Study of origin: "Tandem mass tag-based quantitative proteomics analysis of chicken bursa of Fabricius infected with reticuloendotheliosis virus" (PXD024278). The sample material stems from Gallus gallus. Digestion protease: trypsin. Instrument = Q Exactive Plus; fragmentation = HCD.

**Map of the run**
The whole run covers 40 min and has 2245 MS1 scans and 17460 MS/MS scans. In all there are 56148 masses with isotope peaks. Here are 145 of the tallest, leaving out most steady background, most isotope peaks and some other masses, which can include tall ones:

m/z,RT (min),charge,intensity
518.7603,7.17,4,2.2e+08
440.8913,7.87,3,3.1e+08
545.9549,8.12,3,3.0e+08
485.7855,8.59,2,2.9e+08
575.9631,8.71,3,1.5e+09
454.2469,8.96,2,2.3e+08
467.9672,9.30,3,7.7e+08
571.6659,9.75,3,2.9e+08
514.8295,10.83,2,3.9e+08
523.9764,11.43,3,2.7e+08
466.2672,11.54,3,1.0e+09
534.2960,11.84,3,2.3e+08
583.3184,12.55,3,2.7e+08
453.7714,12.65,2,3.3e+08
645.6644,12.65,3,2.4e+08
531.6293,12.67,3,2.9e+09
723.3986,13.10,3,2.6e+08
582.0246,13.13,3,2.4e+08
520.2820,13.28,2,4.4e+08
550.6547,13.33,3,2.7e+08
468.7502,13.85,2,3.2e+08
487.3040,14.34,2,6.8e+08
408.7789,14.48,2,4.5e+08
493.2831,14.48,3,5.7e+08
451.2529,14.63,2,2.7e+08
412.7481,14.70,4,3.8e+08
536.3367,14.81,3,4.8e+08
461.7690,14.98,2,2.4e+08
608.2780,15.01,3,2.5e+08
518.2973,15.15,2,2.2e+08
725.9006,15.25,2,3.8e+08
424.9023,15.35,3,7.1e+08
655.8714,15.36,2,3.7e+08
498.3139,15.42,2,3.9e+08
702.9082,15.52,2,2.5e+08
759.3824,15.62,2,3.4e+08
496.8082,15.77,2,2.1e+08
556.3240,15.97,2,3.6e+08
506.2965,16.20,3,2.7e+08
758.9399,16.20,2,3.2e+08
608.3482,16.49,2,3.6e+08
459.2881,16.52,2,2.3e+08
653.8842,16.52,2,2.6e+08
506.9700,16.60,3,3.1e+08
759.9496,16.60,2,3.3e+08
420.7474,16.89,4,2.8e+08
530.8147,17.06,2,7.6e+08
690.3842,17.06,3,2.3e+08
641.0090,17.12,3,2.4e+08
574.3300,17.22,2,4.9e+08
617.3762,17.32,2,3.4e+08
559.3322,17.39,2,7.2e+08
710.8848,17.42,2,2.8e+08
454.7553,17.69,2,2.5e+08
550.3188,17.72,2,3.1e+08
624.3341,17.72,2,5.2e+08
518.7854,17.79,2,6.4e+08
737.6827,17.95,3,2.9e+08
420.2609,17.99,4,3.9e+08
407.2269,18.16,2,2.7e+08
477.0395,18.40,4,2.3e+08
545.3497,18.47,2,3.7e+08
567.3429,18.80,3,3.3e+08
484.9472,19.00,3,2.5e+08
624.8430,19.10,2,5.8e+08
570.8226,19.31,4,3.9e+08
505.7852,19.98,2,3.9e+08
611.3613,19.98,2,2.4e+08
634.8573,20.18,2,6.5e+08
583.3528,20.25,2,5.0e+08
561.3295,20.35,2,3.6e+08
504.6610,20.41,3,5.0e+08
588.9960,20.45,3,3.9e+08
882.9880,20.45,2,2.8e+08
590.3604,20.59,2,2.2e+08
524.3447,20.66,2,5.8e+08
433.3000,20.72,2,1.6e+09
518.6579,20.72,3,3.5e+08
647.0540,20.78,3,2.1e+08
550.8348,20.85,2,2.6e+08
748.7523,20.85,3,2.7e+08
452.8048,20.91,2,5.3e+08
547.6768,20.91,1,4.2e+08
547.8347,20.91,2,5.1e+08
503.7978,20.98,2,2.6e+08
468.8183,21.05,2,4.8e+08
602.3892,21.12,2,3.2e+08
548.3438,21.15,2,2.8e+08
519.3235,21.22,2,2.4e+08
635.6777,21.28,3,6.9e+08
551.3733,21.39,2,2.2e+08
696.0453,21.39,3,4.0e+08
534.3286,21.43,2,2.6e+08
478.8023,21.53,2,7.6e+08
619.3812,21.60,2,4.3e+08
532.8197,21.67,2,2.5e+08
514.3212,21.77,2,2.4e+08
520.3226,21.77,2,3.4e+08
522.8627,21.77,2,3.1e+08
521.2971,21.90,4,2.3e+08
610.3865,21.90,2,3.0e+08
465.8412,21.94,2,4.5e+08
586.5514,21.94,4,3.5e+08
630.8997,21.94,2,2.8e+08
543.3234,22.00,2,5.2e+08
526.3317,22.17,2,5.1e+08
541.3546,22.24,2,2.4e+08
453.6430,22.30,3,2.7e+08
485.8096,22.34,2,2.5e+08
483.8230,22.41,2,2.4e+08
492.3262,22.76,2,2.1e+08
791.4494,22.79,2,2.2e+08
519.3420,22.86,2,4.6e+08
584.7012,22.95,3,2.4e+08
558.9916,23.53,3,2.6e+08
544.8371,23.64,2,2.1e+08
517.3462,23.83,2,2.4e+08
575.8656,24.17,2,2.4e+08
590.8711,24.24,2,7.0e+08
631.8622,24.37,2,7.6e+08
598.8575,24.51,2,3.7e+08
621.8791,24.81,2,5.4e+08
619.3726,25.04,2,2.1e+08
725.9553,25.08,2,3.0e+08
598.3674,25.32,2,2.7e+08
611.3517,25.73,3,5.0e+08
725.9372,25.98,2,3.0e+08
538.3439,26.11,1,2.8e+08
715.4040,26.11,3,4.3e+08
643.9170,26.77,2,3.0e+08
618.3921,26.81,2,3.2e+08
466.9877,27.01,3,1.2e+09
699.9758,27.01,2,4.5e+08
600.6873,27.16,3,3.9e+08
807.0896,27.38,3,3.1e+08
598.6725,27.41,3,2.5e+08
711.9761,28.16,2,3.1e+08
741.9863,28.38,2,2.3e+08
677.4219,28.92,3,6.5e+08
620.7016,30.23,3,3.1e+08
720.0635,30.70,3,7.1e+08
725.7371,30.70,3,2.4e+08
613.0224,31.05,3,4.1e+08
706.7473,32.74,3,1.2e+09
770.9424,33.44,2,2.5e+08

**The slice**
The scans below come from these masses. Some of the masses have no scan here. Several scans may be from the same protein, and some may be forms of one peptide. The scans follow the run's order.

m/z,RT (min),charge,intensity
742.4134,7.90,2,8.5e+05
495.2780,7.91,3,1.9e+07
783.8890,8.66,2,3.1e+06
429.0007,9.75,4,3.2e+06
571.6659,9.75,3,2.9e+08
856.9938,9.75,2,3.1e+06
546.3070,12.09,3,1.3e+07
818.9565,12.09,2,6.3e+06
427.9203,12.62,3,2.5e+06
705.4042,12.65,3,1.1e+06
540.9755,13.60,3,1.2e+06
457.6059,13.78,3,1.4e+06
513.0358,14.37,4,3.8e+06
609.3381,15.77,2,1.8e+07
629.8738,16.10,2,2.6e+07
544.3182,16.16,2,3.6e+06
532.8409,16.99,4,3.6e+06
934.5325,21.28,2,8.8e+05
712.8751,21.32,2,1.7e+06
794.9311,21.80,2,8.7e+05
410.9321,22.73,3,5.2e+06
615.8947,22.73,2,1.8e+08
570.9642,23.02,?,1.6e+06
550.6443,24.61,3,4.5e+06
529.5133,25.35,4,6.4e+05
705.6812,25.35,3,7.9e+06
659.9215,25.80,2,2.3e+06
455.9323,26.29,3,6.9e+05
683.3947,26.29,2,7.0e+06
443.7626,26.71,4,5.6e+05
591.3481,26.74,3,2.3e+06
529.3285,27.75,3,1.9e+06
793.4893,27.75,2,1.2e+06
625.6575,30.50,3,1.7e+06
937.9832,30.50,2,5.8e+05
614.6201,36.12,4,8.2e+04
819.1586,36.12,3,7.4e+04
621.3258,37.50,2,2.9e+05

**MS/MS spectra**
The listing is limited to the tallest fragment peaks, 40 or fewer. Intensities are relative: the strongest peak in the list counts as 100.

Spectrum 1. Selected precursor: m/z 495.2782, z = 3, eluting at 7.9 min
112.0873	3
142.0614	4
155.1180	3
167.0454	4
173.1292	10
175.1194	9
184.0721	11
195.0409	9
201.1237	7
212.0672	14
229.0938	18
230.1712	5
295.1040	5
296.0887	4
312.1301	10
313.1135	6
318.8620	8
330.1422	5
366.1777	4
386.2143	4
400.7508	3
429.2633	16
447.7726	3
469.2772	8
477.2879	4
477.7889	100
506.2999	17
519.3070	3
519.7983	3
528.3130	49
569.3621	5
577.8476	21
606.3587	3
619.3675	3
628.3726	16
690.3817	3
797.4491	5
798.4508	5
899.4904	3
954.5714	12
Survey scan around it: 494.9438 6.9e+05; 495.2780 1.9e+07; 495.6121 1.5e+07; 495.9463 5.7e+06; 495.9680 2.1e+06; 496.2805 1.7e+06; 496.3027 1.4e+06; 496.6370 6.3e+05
Proposed sequence: NNTVTPGGK[+229.1629]PNR 99%
Peak labels: immonium R-NH3 (112.0873), internal TV-CO (173.1292), y1 (175.1194), internal TV (201.1237), b2-NH3 (212.0672), b2 (229.0938), whole tag (230.1712), b3-H2O (312.1301), b3-NH3 (313.1135), b3 (330.1422), y3 (386.2143), y5++ (400.7508), y6++ (429.2633), y7-NH3++ (469.2772), y7++ (477.7889), y8-H2O++ (519.3070), y8-NH3++ (519.7983), y8++ (528.3130), internal K[+229.1629]PN (569.3621), y9++ (577.8476), y10-H2O++ (619.3675), y10++ (628.3726), y7 (954.5714)

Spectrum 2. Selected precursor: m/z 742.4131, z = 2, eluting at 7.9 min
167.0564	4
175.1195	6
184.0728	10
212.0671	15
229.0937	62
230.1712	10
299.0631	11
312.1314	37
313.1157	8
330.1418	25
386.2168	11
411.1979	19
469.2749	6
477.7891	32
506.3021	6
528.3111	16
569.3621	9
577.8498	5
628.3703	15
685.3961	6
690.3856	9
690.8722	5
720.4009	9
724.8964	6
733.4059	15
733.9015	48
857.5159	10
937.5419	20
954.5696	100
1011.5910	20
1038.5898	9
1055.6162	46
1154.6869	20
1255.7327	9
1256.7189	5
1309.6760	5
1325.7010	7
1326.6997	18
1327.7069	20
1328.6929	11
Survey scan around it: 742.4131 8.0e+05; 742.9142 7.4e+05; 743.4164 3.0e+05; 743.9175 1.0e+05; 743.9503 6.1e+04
The same neutral mass as scan 1, at another charge and at about the same time. The peaks in common include that scan's b3, y1, y3, y7, y7++, y8++, y9++ and y10++.
Proposed sequence: NNTVTPGGK[+229.1629]PNR 99%
Peak labels: y1 (175.1195), b2-NH3 (212.0671), b2 (229.0937), whole tag (230.1712), b3-H2O (312.1314), b3-NH3 (313.1157), b3 (330.1418), y3 (386.2168), b4-H2O (411.1979), y7-NH3++ (469.2749), y7++ (477.7891), y8++ (528.3111), internal K[+229.1629]PN (569.3621), y9++ (577.8498), y10++ (628.3703), y11++ (685.3961), prec-H2O++ (733.4059), prec-NH3++ (733.9015), y6 (857.5159), y7-NH3 (937.5419), y7 (954.5696), y8-NH3 (1038.5898), y8 (1055.6162), y9 (1154.6869), y10 (1255.7327)

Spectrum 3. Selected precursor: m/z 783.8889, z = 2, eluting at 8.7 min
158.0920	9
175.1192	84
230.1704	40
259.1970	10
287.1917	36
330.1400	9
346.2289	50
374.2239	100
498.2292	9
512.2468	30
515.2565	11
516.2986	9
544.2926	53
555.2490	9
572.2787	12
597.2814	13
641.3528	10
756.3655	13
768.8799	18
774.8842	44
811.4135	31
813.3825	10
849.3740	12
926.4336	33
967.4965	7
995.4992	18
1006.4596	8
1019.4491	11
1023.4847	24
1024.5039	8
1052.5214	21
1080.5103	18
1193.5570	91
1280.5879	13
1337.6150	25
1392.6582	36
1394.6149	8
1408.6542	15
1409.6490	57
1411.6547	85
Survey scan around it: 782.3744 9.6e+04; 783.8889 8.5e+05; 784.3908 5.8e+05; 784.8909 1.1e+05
Proposed sequence: [+229.1629]-GSP[+15.9949]GPP[+15.9949]GPSGPAGDR 90%
Peak labels: y1-NH3 (158.0920), y1 (175.1192), whole tag (230.1704), a1 (259.1970), b1 (287.1917), y3-NH3 (330.1400), a2 (346.2289), b2 (374.2239), y5-NH3 (498.2292), y11++ (512.2468), y5 (515.2565), a4 (516.2986), b4 (544.2926), y6-NH3 (555.2490), y6 (572.2787), y13++ (597.2814), y8 (756.3655), prec-H2O++ (774.8842), b7 (811.4135), y9 (813.3825), y10 (926.4336), b9 (995.4992), y11-NH3 (1006.4596), y11 (1023.4847), b10 (1052.5214), y12 (1080.5103), y13 (1193.5570), y14 (1280.5879), b14 (1392.6582)

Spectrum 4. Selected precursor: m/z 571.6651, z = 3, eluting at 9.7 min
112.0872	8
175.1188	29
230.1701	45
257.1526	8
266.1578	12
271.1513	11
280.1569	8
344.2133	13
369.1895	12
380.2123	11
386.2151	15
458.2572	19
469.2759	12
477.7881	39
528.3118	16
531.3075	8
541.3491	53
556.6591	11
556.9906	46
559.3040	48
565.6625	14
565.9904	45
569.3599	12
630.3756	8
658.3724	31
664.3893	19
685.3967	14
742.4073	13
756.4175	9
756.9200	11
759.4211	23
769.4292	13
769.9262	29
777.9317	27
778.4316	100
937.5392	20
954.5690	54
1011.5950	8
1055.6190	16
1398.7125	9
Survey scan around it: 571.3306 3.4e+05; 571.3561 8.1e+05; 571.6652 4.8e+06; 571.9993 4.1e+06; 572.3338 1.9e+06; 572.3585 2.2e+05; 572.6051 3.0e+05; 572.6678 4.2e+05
Against scan 1, this peptide measures about 229.16 Da heavier. The peaks in common include scan 1's y1, y3, y7, y7++ and y8++. Shifted by that mass: that scan's b2 to 458.2572, b3 to 559.3040.
Proposed sequence: [+229.1629]-NNTVTPGGK[+229.1629]PNR 99%
Peak labels: immonium R-NH3 (112.0872), y1 (175.1188), whole tag (230.1701), y2-H2O (271.1513), b1 (344.2133), y3-NH3 (369.1895), y3 (386.2151), b2 (458.2572), y7-NH3++ (469.2759), y7++ (477.7881), y8++ (528.3118), a3 (531.3075), b3 (559.3040), prec-H2O+++ (565.6625), prec-NH3+++ (565.9904), internal K[+229.1629]PN (569.3599), a4 (630.3756), b4 (658.3724), b9++ (664.3893), y11++ (685.3967), b5 (759.4211), y7-NH3 (937.5392), y7 (954.5690), y8 (1055.6190)

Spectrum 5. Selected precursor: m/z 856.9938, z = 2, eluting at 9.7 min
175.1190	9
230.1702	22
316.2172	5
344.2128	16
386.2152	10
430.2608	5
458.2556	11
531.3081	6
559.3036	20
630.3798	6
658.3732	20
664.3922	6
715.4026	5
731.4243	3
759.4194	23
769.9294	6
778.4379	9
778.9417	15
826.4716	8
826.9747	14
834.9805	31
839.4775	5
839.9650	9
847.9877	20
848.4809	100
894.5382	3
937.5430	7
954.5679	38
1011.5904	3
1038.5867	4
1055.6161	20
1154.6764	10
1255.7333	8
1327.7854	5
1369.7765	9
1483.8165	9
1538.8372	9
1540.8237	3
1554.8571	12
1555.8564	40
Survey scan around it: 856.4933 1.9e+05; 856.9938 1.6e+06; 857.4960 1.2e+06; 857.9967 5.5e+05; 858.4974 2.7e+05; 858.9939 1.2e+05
The same neutral mass as scan 4, at another charge and at about the same time. Recurring here: scan 4's b3, b4, b5, b9++, y1, y3, y7 and y8.
Proposed sequence: [+229.1629]-NNTVTPGGK[+229.1629]PNR 99%
Peak labels: y1 (175.1190), whole tag (230.1702), a1 (316.2172), b1 (344.2128), y3 (386.2152), a2 (430.2608), b2 (458.2556), a3 (531.3081), b3 (559.3036), a4 (630.3798), b4 (658.3732), b9++ (664.3922), a5 (731.4243), b5 (759.4194), prec-H2O++ (847.9877), prec-NH3++ (848.4809), y7-NH3 (937.5430), y7 (954.5679), y8-NH3 (1038.5867), y8 (1055.6161), y9 (1154.6764), y10 (1255.7333), b9 (1327.7854), y11 (1369.7765)

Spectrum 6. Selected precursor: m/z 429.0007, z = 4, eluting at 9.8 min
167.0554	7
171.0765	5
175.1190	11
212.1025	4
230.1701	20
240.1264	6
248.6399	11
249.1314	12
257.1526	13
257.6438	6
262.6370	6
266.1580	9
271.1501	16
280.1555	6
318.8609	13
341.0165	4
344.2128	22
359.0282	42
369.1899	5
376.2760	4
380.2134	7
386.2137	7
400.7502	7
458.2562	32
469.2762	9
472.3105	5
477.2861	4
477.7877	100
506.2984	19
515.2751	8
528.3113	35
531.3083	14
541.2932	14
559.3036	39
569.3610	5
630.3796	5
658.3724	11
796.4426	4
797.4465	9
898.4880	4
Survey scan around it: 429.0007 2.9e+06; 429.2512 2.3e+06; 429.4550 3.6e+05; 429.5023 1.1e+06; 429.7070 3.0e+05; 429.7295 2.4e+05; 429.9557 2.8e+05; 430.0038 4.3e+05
The same neutral mass as scan 4, in a different charge state and at about the same time. Shared peaks include scan 4's b1, b2, b3, b4, y1, y3, y7++ and y8++.
Proposed sequence: [+229.1629]-NNTVTPGGK[+229.1629]PNR 99%
Peak labels: y1 (175.1190), internal PN (212.1025), whole tag (230.1701), y2-H2O (271.1501), y7+++ (318.8609), b1 (344.2128), y3-NH3 (369.1899), y3 (386.2137), y5++ (400.7502), b2 (458.2562), y7-NH3++ (469.2762), internal GGK[+229.1629] (472.3105), y7++ (477.7877), y8++ (528.3113), a3 (531.3083), b3-H2O (541.2932), b3 (559.3036), internal K[+229.1629]PN (569.3610), a4 (630.3796), b4 (658.3724)

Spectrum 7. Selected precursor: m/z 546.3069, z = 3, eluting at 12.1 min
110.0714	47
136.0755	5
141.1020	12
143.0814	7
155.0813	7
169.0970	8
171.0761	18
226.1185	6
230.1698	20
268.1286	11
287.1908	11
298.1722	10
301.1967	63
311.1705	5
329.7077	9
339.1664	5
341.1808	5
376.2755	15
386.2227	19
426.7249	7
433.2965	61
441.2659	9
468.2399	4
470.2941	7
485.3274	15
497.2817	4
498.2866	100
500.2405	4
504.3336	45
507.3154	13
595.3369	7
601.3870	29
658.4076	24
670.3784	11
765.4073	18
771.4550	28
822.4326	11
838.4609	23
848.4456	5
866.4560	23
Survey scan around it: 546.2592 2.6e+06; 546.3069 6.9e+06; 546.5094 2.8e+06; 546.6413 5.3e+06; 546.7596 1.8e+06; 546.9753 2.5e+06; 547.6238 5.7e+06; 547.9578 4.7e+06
Proposed sequence: [+229.1629]-GPGGPP[+15.9949]GTP[+15.9949]GPAGK[+229.1629] 75% / another sequence or form 25%
Peak labels: internal PA-CO (141.1020), internal P[+15.9949]G-CO (143.0814), internal PG (155.0813), internal PA (169.0970), internal P[+15.9949]G (171.0761), internal GPA (226.1185), whole tag (230.1698), internal GPP[+15.9949] (268.1286), b1 (287.1908), y4++ (301.1967), y5++ (329.7077), internal P[+15.9949]GPA (339.1664), y1 (376.2755), y2 (433.2965), b3 (441.2659), a4 (470.2941), b4 (498.2866), y3 (504.3336), b5 (595.3369), y4 (601.3870), y5 (658.4076), b7 (765.4073), y6 (771.4550), a8 (838.4609), b8-H2O (848.4456), b8 (866.4560)

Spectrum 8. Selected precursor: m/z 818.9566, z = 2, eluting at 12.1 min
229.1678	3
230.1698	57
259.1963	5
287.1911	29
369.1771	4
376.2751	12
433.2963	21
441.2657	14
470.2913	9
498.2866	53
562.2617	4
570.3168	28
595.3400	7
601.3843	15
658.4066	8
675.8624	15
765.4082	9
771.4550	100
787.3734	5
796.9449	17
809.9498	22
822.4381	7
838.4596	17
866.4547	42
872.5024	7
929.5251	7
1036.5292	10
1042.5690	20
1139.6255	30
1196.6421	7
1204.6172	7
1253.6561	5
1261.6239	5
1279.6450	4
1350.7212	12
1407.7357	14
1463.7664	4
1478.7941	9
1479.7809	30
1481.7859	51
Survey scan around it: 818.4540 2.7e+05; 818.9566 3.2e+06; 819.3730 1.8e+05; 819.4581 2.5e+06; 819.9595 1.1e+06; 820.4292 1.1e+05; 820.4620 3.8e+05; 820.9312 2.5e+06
Proposed sequence: [+229.1629]-GPGGPP[+15.9949]GTP[+15.9949]GPAGK[+229.1629] 90%
Peak labels: whole tag (230.1698), a1 (259.1963), b1 (287.1911), internal PP[+15.9949]GT (369.1771), y1 (376.2751), y2 (433.2963), b3 (441.2657), a4 (470.2913), b4 (498.2866), y10++ (570.3168), b5 (595.3400), y4 (601.3843), y5 (658.4066), y13++ (675.8624), b7 (765.4082), y6 (771.4550), prec-H2O++ (809.9498), a8 (838.4596), b8 (866.4547), y7 (872.5024), y8 (929.5251), b10 (1036.5292), y9 (1042.5690), y10 (1139.6255), y11 (1196.6421), b12 (1204.6172), y12 (1253.6561), b13 (1261.6239), y13 (1350.7212)

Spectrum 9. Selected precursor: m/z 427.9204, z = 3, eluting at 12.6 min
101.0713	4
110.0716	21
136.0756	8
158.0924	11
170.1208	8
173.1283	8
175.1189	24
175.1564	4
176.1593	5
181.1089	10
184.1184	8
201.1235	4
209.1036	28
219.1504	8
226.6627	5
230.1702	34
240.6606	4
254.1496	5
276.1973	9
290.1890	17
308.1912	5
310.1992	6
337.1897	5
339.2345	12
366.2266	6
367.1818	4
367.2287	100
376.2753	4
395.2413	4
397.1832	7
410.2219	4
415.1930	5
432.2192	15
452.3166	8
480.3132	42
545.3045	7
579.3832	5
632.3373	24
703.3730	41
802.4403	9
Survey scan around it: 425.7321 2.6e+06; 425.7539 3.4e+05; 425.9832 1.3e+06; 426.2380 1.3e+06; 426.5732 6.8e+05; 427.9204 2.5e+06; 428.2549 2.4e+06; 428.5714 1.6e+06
Proposed sequence: [+229.1629]-HIVASIQER 99%
Peak labels: immonium Q (101.0713), immonium H (110.0716), y1-NH3 (158.0924), internal SI-CO (173.1283), y1 (175.1189), b1++ (184.1184), internal SI (201.1235), whole tag (230.1702), b2++ (240.6606), a1 (339.2345), b1 (367.2287), y3-NH3 (415.1930), y3 (432.2192), a2 (452.3166), b2 (480.3132), y4 (545.3045), b3 (579.3832), y5 (632.3373), y6 (703.3730), y7 (802.4403)

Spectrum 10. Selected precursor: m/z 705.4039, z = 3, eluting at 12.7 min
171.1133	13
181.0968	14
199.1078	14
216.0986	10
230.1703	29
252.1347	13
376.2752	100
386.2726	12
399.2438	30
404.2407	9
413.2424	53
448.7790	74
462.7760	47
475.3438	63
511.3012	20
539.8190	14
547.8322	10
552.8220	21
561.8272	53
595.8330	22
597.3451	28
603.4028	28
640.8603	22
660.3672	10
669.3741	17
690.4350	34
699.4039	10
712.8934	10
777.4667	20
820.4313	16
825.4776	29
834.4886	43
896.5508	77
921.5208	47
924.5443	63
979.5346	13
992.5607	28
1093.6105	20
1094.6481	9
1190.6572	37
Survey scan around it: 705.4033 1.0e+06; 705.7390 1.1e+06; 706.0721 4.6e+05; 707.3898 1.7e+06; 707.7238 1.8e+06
Proposed sequence: [+229.1629]-RPAPSSVPTASGSSQVK[+229.1629] 99%
Peak labels: internal PT-CO (171.1133), internal PT-H2O (181.0968), internal PT (199.1078), internal SQ (216.0986), whole tag (230.1703), y1 (376.2752), b1 (386.2726), b6-H2O++ (404.2407), b6++ (413.2424), b7++ (462.7760), y2 (475.3438), b8++ (511.3012), b9-H2O++ (552.8220), b9++ (561.8272), y10++ (595.8330), b10++ (597.3451), y3 (603.4028), b11++ (640.8603), b12-H2O++ (660.3672), b12++ (669.3741), y4 (690.4350), prec-H2O+++ (699.4039), b13++ (712.8934), y5 (777.4667), b15++ (820.4313), b6 (825.4776), y6 (834.4886), a7 (896.5508), y7 (921.5208), b7 (924.5443), y8 (992.5607), y9 (1093.6105), y10 (1190.6572)

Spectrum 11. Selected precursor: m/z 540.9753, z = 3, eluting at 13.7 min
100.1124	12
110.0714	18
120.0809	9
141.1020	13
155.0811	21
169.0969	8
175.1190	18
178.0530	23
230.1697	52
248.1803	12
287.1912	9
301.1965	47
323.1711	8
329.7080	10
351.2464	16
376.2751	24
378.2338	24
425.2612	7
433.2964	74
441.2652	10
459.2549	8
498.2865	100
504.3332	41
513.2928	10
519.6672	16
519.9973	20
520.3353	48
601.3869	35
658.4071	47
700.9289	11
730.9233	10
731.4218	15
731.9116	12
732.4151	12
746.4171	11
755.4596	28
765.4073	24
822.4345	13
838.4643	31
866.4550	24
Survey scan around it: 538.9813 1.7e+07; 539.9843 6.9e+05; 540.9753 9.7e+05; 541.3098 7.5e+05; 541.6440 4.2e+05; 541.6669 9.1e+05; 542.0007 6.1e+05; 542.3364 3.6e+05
Compared with scan 8, the neutral mass is about 15.99 Da lighter. Recurring here: scan 8's b3, b4, b7, b8, y1, y2, y4 and y5. Moved by the same mass: scan 8's y6 to 755.4596.
Proposed sequence: [+229.1629]-GPGGPP[+15.9949]GTPGPAGK[+229.1629] 70% / another sequence or form 30%
Peak labels: internal PA-CO (141.1020), internal PG (155.0811), internal PA (169.0969), whole tag (230.1697), b1 (287.1912), y4++ (301.1965), internal PGPA (323.1711), y5++ (329.7080), y1 (376.2751), y6++ (378.2338), y2 (433.2964), b3 (441.2652), b4 (498.2865), y3 (504.3332), y4 (601.3869), y5 (658.4071), y6 (755.4596), b7 (765.4073), a8 (838.4643), b8 (866.4550)

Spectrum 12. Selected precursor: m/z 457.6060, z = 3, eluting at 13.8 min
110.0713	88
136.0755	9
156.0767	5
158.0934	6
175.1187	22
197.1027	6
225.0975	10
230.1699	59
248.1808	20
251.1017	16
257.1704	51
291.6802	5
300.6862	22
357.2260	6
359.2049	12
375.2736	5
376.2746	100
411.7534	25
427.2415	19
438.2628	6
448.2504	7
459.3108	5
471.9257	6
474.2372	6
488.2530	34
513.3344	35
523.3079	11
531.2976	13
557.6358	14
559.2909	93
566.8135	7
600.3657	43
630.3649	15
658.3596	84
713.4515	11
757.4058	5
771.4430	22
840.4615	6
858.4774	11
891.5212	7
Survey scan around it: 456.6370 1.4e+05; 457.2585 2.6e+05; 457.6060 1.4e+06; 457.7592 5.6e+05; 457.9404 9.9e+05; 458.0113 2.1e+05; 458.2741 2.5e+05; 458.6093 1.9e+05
Proposed sequence: [+229.1629]-EEAVLSHK[+229.1629] 99%
Peak labels: immonium H (110.0713), internal SH-CO (197.1027), internal SH (225.0975), whole tag (230.1699), y2++ (257.1704), y3-H2O++ (291.6802), y3++ (300.6862), y4++ (357.2260), y1 (376.2746), b2 (488.2530), y2 (513.3344), a3 (531.2976), b3 (559.2909), y3 (600.3657), a4 (630.3649), b4 (658.3596), y4 (713.4515), b5 (771.4430), b6-H2O (840.4615), b6 (858.4774)

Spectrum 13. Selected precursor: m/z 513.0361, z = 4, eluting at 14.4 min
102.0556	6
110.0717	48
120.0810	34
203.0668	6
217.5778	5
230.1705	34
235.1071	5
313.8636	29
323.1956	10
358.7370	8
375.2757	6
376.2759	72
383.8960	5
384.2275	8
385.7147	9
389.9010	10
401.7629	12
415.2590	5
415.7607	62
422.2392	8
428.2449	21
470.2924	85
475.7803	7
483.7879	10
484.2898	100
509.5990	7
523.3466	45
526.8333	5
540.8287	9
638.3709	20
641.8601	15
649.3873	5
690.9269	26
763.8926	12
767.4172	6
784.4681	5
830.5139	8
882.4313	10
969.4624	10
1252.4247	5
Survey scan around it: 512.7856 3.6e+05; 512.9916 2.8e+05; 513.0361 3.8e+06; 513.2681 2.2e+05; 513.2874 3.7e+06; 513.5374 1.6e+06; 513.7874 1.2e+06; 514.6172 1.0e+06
Proposed sequence: [+229.1629]-K[+229.1629]ENHLSDEDFK[+229.1629] 99%
Peak labels: immonium E (102.0556), immonium H (110.0717), immonium F (120.0810), internal SD (203.0668), whole tag (230.1705), b4+++ (323.1956), b2++ (358.7370), y1 (376.2759), b6+++ (389.9010), b3++ (415.7607), b7+++ (428.2449), b4-NH3++ (475.7803), b4++ (484.2898), b9+++ (509.5990), y2 (523.3466), b5++ (540.8287), y3 (638.3709), b7++ (641.8601), b9++ (763.8926), y4 (767.4172), b3 (830.5139), y5 (882.4313), y6 (969.4624)

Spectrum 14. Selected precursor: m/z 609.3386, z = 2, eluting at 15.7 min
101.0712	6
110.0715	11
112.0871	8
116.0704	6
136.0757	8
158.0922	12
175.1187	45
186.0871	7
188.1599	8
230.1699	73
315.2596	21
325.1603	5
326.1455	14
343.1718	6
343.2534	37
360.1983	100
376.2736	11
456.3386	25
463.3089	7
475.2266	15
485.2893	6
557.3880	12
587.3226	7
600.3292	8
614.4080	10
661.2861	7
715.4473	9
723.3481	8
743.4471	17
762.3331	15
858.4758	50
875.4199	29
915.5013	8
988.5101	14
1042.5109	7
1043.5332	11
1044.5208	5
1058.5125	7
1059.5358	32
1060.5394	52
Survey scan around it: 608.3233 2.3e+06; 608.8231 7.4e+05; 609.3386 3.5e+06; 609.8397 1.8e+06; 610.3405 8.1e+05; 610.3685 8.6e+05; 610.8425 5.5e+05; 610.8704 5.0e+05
Proposed sequence: [+229.1629]-LLTGEDGQR 99%
Peak labels: immonium Q (101.0712), immonium R-NH3 (112.0871), y1-NH3 (158.0922), y1 (175.1187), internal GQ (186.0871), whole tag (230.1699), a1 (315.2596), y3-NH3 (343.1718), b1 (343.2534), y3 (360.1983), b2 (456.3386), y4 (475.2266), b3 (557.3880), prec-H2O++ (600.3292), b4 (614.4080), y6 (661.2861), b5 (743.4471), y7 (762.3331), b6 (858.4758), y8 (875.4199), b7 (915.5013)

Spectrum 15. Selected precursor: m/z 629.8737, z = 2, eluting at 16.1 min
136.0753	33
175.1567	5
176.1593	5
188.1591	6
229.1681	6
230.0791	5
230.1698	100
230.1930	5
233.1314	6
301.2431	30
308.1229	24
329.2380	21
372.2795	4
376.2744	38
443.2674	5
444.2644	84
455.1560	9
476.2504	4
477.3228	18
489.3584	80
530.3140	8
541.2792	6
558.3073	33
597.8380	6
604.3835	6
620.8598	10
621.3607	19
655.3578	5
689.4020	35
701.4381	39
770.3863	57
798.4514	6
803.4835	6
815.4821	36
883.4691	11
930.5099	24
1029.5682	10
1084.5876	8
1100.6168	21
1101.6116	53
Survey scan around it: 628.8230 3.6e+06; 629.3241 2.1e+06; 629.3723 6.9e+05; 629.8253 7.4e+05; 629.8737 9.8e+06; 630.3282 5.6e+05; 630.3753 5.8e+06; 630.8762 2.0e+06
Proposed sequence: [+229.1629]-VDNPDIK[+229.1629] 99%
Peak labels: whole tag (230.1698), a1 (301.2431), b1 (329.2380), y1 (376.2744), b2 (444.2644), y2 (489.3584), a3 (530.3140), b3-NH3 (541.2792), b3 (558.3073), y3 (604.3835), prec-NH3++ (621.3607), b4 (655.3578), y4 (701.4381), b5 (770.3863), y5-NH3 (798.4514), y5 (815.4821), b6 (883.4691), y6 (930.5099)

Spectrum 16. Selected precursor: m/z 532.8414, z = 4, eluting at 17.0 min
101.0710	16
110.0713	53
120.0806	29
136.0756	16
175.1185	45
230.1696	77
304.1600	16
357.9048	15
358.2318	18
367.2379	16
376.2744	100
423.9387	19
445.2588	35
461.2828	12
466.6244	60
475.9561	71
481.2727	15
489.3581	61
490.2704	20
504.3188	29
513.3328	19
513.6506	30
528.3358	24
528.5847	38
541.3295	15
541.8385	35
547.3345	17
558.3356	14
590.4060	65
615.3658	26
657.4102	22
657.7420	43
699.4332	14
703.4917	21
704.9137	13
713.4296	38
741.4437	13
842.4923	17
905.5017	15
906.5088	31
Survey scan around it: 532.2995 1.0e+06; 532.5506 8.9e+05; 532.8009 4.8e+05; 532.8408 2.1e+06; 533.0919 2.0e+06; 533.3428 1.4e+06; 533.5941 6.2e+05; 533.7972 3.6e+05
Proposed sequence: [+229.1629]-RVEQK[+229.1629]PTQLTLK[+229.1629] 90%
Peak labels: immonium Q (101.0710), whole tag (230.1696), b5+++ (367.2379), y1 (376.2744), b8+++ (475.9561), y2 (489.3581), b9+++ (513.6506), prec-H2O++++ (528.3358), prec-NH3++++ (528.5847), b5-NH3++ (541.8385), b10+++ (547.3345), y3 (590.4060), internal EQK[+229.1629] (615.3658), y4 (703.4917), b8-NH3++ (704.9137), b8++ (713.4296)

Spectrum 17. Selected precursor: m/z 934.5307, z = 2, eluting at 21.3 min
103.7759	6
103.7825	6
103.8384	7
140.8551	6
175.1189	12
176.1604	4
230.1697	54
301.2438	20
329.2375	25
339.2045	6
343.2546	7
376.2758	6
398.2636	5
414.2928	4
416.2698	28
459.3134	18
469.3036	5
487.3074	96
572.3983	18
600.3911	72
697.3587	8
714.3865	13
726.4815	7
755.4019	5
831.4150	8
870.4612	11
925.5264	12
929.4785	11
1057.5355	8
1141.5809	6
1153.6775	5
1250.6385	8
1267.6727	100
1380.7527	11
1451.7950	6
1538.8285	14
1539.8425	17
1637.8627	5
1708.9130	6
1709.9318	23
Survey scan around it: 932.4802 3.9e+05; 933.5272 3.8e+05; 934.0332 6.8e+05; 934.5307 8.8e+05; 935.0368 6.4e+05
Proposed sequence: [+229.1629]-VSAIPIQSQPNSQIR with an M+1 precursor 99%
Peak labels: y1 (175.1189), whole tag (230.1697), a1 (301.2438), b1 (329.2375), internal PIQ (339.2045), b2-H2O (398.2636), b2 (416.2698), a3 (459.3134), b3 (487.3074), a4 (572.3983), b4 (600.3911), y6-NH3 (697.3587), y6 (714.3865), prec-NH3++ (925.5264), y8 (929.4785), y9 (1057.5355), b9 (1153.6775), y11-NH3 (1250.6385), y11 (1267.6727), y12 (1380.7527), b12 (1451.7950), y14 (1538.8285), y14 isotope (1539.8425)

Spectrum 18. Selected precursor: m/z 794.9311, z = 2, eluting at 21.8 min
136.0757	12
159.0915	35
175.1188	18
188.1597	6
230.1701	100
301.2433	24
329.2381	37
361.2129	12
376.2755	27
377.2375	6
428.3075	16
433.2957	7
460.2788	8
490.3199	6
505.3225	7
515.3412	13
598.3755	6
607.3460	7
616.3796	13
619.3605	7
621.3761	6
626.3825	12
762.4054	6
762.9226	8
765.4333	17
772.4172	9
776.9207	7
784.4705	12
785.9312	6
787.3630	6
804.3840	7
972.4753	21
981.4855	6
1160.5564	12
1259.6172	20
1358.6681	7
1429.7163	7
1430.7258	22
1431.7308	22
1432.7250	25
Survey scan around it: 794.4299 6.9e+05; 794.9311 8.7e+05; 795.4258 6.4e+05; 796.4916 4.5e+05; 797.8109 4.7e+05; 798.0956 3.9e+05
Proposed sequence: none found

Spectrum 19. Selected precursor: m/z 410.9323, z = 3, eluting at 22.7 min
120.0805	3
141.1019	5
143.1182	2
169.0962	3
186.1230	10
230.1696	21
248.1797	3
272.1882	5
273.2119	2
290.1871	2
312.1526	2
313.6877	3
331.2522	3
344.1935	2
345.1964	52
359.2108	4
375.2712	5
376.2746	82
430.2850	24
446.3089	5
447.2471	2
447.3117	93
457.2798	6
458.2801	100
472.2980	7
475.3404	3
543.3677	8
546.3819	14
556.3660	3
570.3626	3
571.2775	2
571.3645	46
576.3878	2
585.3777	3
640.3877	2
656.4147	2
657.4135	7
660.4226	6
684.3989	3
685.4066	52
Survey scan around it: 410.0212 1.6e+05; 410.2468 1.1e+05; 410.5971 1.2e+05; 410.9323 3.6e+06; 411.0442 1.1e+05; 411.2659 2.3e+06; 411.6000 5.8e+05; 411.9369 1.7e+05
Proposed sequence: [+229.1629]-EVLNAVK[+229.1629] 99%
Peak labels: whole tag (230.1696), b1 (359.2108), y1 (376.2746), a2 (430.2850), b2 (458.2801), y2 (475.3404), a3 (543.3677), y3 (546.3819), b3 (571.3645), a4 (657.4135), y4 (660.4226), b4 (685.4066)

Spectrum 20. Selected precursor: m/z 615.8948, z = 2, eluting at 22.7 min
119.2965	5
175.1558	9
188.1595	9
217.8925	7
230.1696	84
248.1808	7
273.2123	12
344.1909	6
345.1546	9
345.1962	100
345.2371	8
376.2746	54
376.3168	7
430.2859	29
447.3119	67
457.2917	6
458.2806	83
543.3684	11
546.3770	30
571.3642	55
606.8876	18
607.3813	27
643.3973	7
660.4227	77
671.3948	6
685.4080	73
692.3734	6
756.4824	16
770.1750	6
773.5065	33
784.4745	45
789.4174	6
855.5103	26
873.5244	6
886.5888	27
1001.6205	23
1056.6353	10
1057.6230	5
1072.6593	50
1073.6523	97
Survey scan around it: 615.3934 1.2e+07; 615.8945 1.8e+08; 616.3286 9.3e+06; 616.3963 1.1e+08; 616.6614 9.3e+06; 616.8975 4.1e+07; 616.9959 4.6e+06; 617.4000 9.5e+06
Proposed sequence: [+229.1629]-EVLNVAK[+229.1629] 60% / [+229.1629]-EVLNAVK[+229.1629] 15% / another sequence or form 25%
The peaks leave doubt about the order of one residue pair.
Peak labels (best match): whole tag (230.1696), y1 (376.2746), a2 (430.2859), y2 (447.3119), b2 (458.2806), a3 (543.3684), y3 (546.3770), b3 (571.3642), prec-H2O++ (606.8876), prec-NH3++ (607.3813), y4-NH3 (643.3973), y4 (660.4227), b4 (685.4080), y5-NH3 (756.4824), y5 (773.5065), b5 (784.4745), b6 (855.5103)

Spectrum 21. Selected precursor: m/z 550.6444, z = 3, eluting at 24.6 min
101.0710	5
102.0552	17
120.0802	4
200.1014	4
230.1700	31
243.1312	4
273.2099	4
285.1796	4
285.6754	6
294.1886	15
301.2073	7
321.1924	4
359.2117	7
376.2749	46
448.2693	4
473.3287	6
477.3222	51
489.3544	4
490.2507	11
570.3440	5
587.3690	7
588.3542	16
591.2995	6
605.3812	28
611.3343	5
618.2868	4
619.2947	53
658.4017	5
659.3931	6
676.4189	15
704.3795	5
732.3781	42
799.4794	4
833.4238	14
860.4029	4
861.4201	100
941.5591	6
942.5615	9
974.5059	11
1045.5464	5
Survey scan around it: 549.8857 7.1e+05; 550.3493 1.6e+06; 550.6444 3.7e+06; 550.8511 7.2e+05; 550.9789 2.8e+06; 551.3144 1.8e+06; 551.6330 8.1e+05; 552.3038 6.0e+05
Proposed sequence: [+229.1629]-EMELELAQTK[+229.1629] 99%
Peak labels: immonium Q (101.0710), immonium E (102.0552), internal AQ (200.1014), whole tag (230.1700), internal EL (243.1312), y3-H2O++ (294.1886), b1 (359.2117), y1 (376.2749), y2 (477.3222), b2 (490.2507), y3-H2O (587.3690), y3-NH3 (588.3542), a3 (591.2995), y3 (605.3812), b3 (619.2947), y4-H2O (658.4017), y4-NH3 (659.3931), y4 (676.4189), a4 (704.3795), b4 (732.3781), a5 (833.4238), b5 (861.4201), b6 (974.5059), b7 (1045.5464)

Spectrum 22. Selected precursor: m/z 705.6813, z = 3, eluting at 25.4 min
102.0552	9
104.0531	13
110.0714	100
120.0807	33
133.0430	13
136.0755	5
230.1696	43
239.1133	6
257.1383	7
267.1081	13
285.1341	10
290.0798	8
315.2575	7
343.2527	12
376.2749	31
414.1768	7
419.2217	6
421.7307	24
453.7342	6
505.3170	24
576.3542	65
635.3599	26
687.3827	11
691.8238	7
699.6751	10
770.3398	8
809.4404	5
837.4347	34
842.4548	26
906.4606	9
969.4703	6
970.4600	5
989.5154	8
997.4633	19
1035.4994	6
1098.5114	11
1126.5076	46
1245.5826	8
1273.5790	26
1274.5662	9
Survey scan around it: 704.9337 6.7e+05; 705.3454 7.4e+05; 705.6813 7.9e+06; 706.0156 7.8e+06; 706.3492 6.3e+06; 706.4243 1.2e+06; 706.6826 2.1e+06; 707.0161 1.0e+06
Proposed sequence: [+229.1629]-LYEAMC[+57.0215]EFHEAEK[+229.1629] 99%
Peak labels: immonium E (102.0552), immonium M (104.0531), immonium H (110.0714), immonium F (120.0807), immonium C(cam) (133.0430), immonium Y (136.0755), whole tag (230.1696), internal HE-CO (239.1133), internal FH-CO (257.1383), internal HE (267.1081), internal FH (285.1341), internal C[+57.0215]E (290.0798), a1 (315.2575), b1 (343.2527), y1 (376.2749), internal EFH (414.1768), y5++ (421.7307), y2 (505.3170), y3 (576.3542), b3 (635.3599), y4-H2O (687.3827), prec-H2O+++ (699.6751), b10++ (770.3398), a5 (809.4404), b5 (837.4347), y5 (842.4548), a6 (969.4703), y6 (989.5154), b6 (997.4633), a7 (1098.5114), b7 (1126.5076), a8 (1245.5826), b8 (1273.5790)

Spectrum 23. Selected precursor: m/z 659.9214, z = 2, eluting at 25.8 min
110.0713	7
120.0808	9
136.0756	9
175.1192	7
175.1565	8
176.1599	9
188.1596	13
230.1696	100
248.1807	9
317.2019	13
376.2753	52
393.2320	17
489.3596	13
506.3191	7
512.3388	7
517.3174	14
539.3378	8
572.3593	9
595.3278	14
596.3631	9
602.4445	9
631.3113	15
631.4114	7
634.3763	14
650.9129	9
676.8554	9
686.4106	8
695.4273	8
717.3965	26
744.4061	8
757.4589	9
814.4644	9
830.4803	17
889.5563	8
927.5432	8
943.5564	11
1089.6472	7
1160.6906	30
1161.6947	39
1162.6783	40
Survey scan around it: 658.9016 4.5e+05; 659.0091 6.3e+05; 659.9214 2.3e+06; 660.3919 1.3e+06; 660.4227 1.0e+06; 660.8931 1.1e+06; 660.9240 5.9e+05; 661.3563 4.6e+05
Proposed sequence: [+229.1629]-SLSAELLK[+229.1629] 99%
Peak labels: whole tag (230.1696), b1 (317.2019), y1 (376.2753), y2 (489.3596), b3 (517.3174), y3 (602.4445), prec-H2O++ (650.9129), b5 (717.3965), b6 (830.4803), y6 (889.5563), b7 (943.5564)

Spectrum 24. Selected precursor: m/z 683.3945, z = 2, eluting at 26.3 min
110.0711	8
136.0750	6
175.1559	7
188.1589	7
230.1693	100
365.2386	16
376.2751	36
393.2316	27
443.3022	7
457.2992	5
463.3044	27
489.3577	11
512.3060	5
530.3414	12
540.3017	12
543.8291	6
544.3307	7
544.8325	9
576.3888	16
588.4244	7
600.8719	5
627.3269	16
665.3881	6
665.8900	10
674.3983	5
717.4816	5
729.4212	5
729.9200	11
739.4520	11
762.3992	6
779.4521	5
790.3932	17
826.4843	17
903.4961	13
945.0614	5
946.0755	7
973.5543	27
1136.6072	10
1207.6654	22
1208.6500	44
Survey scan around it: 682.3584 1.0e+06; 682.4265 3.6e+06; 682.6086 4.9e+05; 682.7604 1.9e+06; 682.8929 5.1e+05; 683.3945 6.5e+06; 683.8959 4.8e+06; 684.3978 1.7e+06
Proposed sequence: [+229.1629]-YFSYLSK[+229.1629] 99%
Peak labels: immonium Y (136.0750), whole tag (230.1693), a1 (365.2386), y1 (376.2751), b1 (393.2316), y2 (463.3044), a2 (512.3060), b2 (540.3017), y3 (576.3888), b3 (627.3269), prec-H2O++ (674.3983), y4 (739.4520), a4 (762.3992), b4 (790.3932), y5 (826.4843), y6 (973.5543)

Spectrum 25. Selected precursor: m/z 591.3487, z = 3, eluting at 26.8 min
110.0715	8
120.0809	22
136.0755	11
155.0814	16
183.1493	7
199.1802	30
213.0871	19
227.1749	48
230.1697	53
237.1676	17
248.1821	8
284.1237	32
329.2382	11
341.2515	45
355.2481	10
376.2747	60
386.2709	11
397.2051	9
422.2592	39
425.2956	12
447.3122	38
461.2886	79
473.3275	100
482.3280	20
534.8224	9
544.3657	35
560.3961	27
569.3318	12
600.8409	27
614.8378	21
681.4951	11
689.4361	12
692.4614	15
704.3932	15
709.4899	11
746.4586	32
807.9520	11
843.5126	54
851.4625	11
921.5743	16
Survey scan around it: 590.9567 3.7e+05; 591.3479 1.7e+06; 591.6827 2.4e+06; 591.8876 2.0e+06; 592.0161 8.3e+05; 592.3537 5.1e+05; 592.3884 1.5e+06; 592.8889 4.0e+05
Proposed sequence: [+229.1629]-RIPIPDFC[+57.0215]APK[+229.1629] 99%
Peak labels: immonium F (120.0809), internal PD (213.0871), whole tag (230.1697), y2++ (237.1676), b4++ (355.2481), y1 (376.2747), b1 (386.2709), b6++ (461.2886), y2 (473.3275), b2-NH3 (482.3280), b7++ (534.8224), y3 (544.3657), b8++ (614.8378), a4 (681.4951), b4-NH3 (692.4614), y4 (704.3932), b4 (709.4899), y5 (851.4625), b6 (921.5743)

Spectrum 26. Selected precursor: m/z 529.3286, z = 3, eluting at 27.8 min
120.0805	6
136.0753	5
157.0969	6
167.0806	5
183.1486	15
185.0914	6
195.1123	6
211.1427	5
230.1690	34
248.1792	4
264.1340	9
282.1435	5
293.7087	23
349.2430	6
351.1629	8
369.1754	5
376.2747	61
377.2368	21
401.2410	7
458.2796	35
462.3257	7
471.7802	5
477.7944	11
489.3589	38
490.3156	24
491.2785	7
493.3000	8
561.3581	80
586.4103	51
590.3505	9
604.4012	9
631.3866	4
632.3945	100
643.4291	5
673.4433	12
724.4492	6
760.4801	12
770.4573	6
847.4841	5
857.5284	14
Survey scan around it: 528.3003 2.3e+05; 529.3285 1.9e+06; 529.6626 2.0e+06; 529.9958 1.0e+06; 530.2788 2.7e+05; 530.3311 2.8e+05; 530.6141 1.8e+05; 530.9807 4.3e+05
Proposed sequence: [+229.1629]-FIAAPPSSPLK[+229.1629] 99%
Peak labels: immonium F (120.0805), internal PS-CO (157.0969), internal PS-H2O (167.0806), internal PL-CO (183.1486), internal PS (185.0914), internal PP (195.1123), internal PL (211.1427), whole tag (230.1690), internal PPS-H2O (264.1340), internal PPS (282.1435), y3++ (293.7087), a1 (349.2430), internal PPSS (369.1754), y1 (376.2747), b1 (377.2368), a2 (462.3257), y7++ (477.7944), y2 (489.3589), b3 (561.3581), y3 (586.4103), a4 (604.4012), b4 (632.3945), y4 (673.4433), y5 (760.4801), y6 (857.5284)

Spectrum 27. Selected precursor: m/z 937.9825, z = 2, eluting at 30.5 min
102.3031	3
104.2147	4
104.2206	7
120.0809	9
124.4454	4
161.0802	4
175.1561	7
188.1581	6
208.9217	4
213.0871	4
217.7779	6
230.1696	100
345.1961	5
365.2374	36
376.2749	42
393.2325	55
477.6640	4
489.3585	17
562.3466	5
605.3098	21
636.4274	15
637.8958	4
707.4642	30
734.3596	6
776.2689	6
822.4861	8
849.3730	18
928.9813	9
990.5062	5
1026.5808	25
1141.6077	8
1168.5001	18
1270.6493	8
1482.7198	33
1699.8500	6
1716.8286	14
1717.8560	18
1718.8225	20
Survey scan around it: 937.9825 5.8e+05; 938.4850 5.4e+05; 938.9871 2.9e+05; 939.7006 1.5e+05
Proposed sequence: [+229.1629]-YPDEN[+0.9840]GFDAFLK[+229.1629] 99%
Peak labels: immonium F (120.0809), internal PD (213.0871), whole tag (230.1696), a1 (365.2374), y1 (376.2749), b1 (393.2325), y2 (489.3585), b3 (605.3098), y3 (636.4274), y4 (707.4642), b4 (734.3596), y5 (822.4861), b5 (849.3730), prec-H2O++ (928.9813), y7 (1026.5808), y8 (1141.6077), b8 (1168.5001), y9 (1270.6493), y11 (1482.7198)

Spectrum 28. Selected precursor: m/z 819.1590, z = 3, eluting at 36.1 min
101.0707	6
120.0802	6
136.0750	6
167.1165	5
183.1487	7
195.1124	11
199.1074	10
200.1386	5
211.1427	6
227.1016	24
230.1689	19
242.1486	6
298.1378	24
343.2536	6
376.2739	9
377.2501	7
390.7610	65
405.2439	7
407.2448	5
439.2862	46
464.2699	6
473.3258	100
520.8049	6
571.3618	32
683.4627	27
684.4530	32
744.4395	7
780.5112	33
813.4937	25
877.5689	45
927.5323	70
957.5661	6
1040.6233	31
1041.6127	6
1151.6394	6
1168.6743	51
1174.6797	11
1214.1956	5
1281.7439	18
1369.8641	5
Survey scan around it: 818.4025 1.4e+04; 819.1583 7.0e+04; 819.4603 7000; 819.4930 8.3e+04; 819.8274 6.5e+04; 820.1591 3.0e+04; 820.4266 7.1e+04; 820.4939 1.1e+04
Proposed sequence: [+229.1629]-LLDLENIQIPEAPPPIPK[+229.1629] 99%
Peak labels: immonium Q (101.0707), internal PP-CO (167.1165), internal IP-CO (183.1487), internal PP (195.1124), internal PE-CO (199.1074), internal IP (211.1427), internal PE (227.1016), whole tag (230.1689), internal IQ (242.1486), internal PEA (298.1378), b1 (343.2536), y1 (376.2739), y5++ (390.7610), y6++ (439.2862), y2 (473.3258), b3 (571.3618), y4 (683.4627), b4 (684.4530), y5 (780.5112), b5 (813.4937), y6 (877.5689), b6 (927.5323), b7 (1040.6233), b8-NH3 (1151.6394), b8 (1168.6743), b9 (1281.7439)

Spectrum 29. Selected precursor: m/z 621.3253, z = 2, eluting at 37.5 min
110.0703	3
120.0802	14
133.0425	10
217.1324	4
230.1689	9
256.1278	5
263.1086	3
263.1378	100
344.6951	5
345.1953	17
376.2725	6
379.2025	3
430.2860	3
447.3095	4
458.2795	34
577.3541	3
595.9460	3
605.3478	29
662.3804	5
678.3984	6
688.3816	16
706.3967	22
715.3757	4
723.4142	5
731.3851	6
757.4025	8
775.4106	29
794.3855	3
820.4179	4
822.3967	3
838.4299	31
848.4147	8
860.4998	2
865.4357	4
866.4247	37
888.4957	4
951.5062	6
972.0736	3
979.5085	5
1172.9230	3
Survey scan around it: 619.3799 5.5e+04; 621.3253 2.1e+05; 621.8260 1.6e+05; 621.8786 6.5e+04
Proposed sequence: [+229.1629]-DLFTC[+57.0215]IPF 99%
Peak labels: immonium F (120.0802), immonium C(cam) (133.0425), whole tag (230.1689), y2 (263.1378), b1 (345.1953), a2 (430.2860), b2 (458.2795), a3 (577.3541), b3 (605.3478), a4 (678.3984), b4-H2O (688.3816), b4 (706.3967), a5 (838.4299), b5-H2O (848.4147), b5 (866.4247), b6 (979.5085)

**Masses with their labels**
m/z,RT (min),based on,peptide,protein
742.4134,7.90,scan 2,NNTVTPGGK[+229.1629]PNR,RPL35A
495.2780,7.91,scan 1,NNTVTPGGK[+229.1629]PNR,RPL35A
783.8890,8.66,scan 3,[+229.1629]-GSP[+15.9949]GPP[+15.9949]GPSGPAGDR,COL3A1
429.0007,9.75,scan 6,[+229.1629]-NNTVTPGGK[+229.1629]PNR,RPL35A
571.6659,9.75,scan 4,[+229.1629]-NNTVTPGGK[+229.1629]PNR,RPL35A
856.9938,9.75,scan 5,[+229.1629]-NNTVTPGGK[+229.1629]PNR,RPL35A
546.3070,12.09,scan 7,[+229.1629]-GPGGPP[+15.9949]GTP[+15.9949]GPAGK[+229.1629] (uncertain),"COL3A1, if the peptide is right"
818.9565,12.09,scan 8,[+229.1629]-GPGGPP[+15.9949]GTP[+15.9949]GPAGK[+229.1629],COL3A1
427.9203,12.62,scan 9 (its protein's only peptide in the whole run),[+229.1629]-HIVASIQER,ZDHHC5 (rests on one peptide)
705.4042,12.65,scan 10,[+229.1629]-RPAPSSVPTASGSSQVK[+229.1629],DIDO1
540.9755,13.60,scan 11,[+229.1629]-GPGGPP[+15.9949]GTPGPAGK[+229.1629] (uncertain),"COL3A1, if the peptide is right"
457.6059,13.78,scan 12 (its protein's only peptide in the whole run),[+229.1629]-EEAVLSHK[+229.1629],CEP350 (rests on one peptide)
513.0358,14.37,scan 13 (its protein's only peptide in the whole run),[+229.1629]-K[+229.1629]ENHLSDEDFK[+229.1629],VIL1 (rests on one peptide)
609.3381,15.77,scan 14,[+229.1629]-LLTGEDGQR,POLD2
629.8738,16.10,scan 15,[+229.1629]-VDNPDIK[+229.1629],HDGFRP2
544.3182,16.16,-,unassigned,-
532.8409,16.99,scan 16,[+229.1629]-RVEQK[+229.1629]PTQLTLK[+229.1629],DIDO1
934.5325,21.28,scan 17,[+229.1629]-VSAIPIQSQPNSQIR with an M+1 precursor,DIDO1
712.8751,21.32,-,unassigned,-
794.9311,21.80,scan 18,unassigned,-
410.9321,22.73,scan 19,[+229.1629]-EVLNAVK[+229.1629],CTR9
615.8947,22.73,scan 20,[+229.1629]-EVLNVAK[+229.1629] (uncertain),-
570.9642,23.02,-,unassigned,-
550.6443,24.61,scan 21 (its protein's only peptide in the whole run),[+229.1629]-EMELELAQTK[+229.1629],RABGAP1 (rests on one peptide)
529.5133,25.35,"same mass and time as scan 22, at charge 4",[+229.1629]-LYEAMC[+57.0215]EFHEAEK[+229.1629],CTR9
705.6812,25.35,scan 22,[+229.1629]-LYEAMC[+57.0215]EFHEAEK[+229.1629],CTR9
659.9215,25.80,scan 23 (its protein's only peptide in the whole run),[+229.1629]-SLSAELLK[+229.1629],SASS6 (rests on one peptide)
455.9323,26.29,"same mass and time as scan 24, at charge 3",[+229.1629]-YFSYLSK[+229.1629],CTR9
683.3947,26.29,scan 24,[+229.1629]-YFSYLSK[+229.1629],CTR9
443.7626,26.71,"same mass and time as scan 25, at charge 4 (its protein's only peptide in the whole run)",[+229.1629]-RIPIPDFC[+57.0215]APK[+229.1629],PALD1 (rests on one peptide)
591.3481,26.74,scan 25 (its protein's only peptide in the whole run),[+229.1629]-RIPIPDFC[+57.0215]APK[+229.1629],PALD1 (rests on one peptide)
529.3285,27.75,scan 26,[+229.1629]-FIAAPPSSPLK[+229.1629],CNOT10
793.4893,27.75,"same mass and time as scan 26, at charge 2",[+229.1629]-FIAAPPSSPLK[+229.1629],CNOT10
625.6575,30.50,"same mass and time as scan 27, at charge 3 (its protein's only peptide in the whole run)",[+229.1629]-YPDEN[+0.9840]GFDAFLK[+229.1629],NRDC (rests on one peptide)
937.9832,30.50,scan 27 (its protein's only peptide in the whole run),[+229.1629]-YPDEN[+0.9840]GFDAFLK[+229.1629],NRDC (rests on one peptide)
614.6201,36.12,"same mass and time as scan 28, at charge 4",[+229.1629]-LLDLENIQIPEAPPPIPK[+229.1629],ELMO2
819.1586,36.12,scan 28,[+229.1629]-LLDLENIQIPEAPPPIPK[+229.1629],ELMO2
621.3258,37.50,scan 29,[+229.1629]-DLFTC[+57.0215]IPF,A2M

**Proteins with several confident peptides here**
- Scans 3 and 8: 2 peptides of Collagen alpha-1(III) chain (Fragments) (COL3A1, P12105). These scans cover residues 509-523 and 596-609 of its 1262 residues. Scans 7 and 11 may belong here too.
- Scans 10, 16 and 17: 3 peptides of Death-inducer obliterator 1 (DIDO1, A0A8V0ZVZ7). These scans cover residues 344-355 and 823-854 of its 2493 residues.
- Scans 19, 22 and 24: 3 peptides of RNA polymerase-associated protein CTR9 homolog (CTR9, A0A8V0ZFS8). These scans cover residues 506-518, 778-784 and 792-798 of its 1167 residues.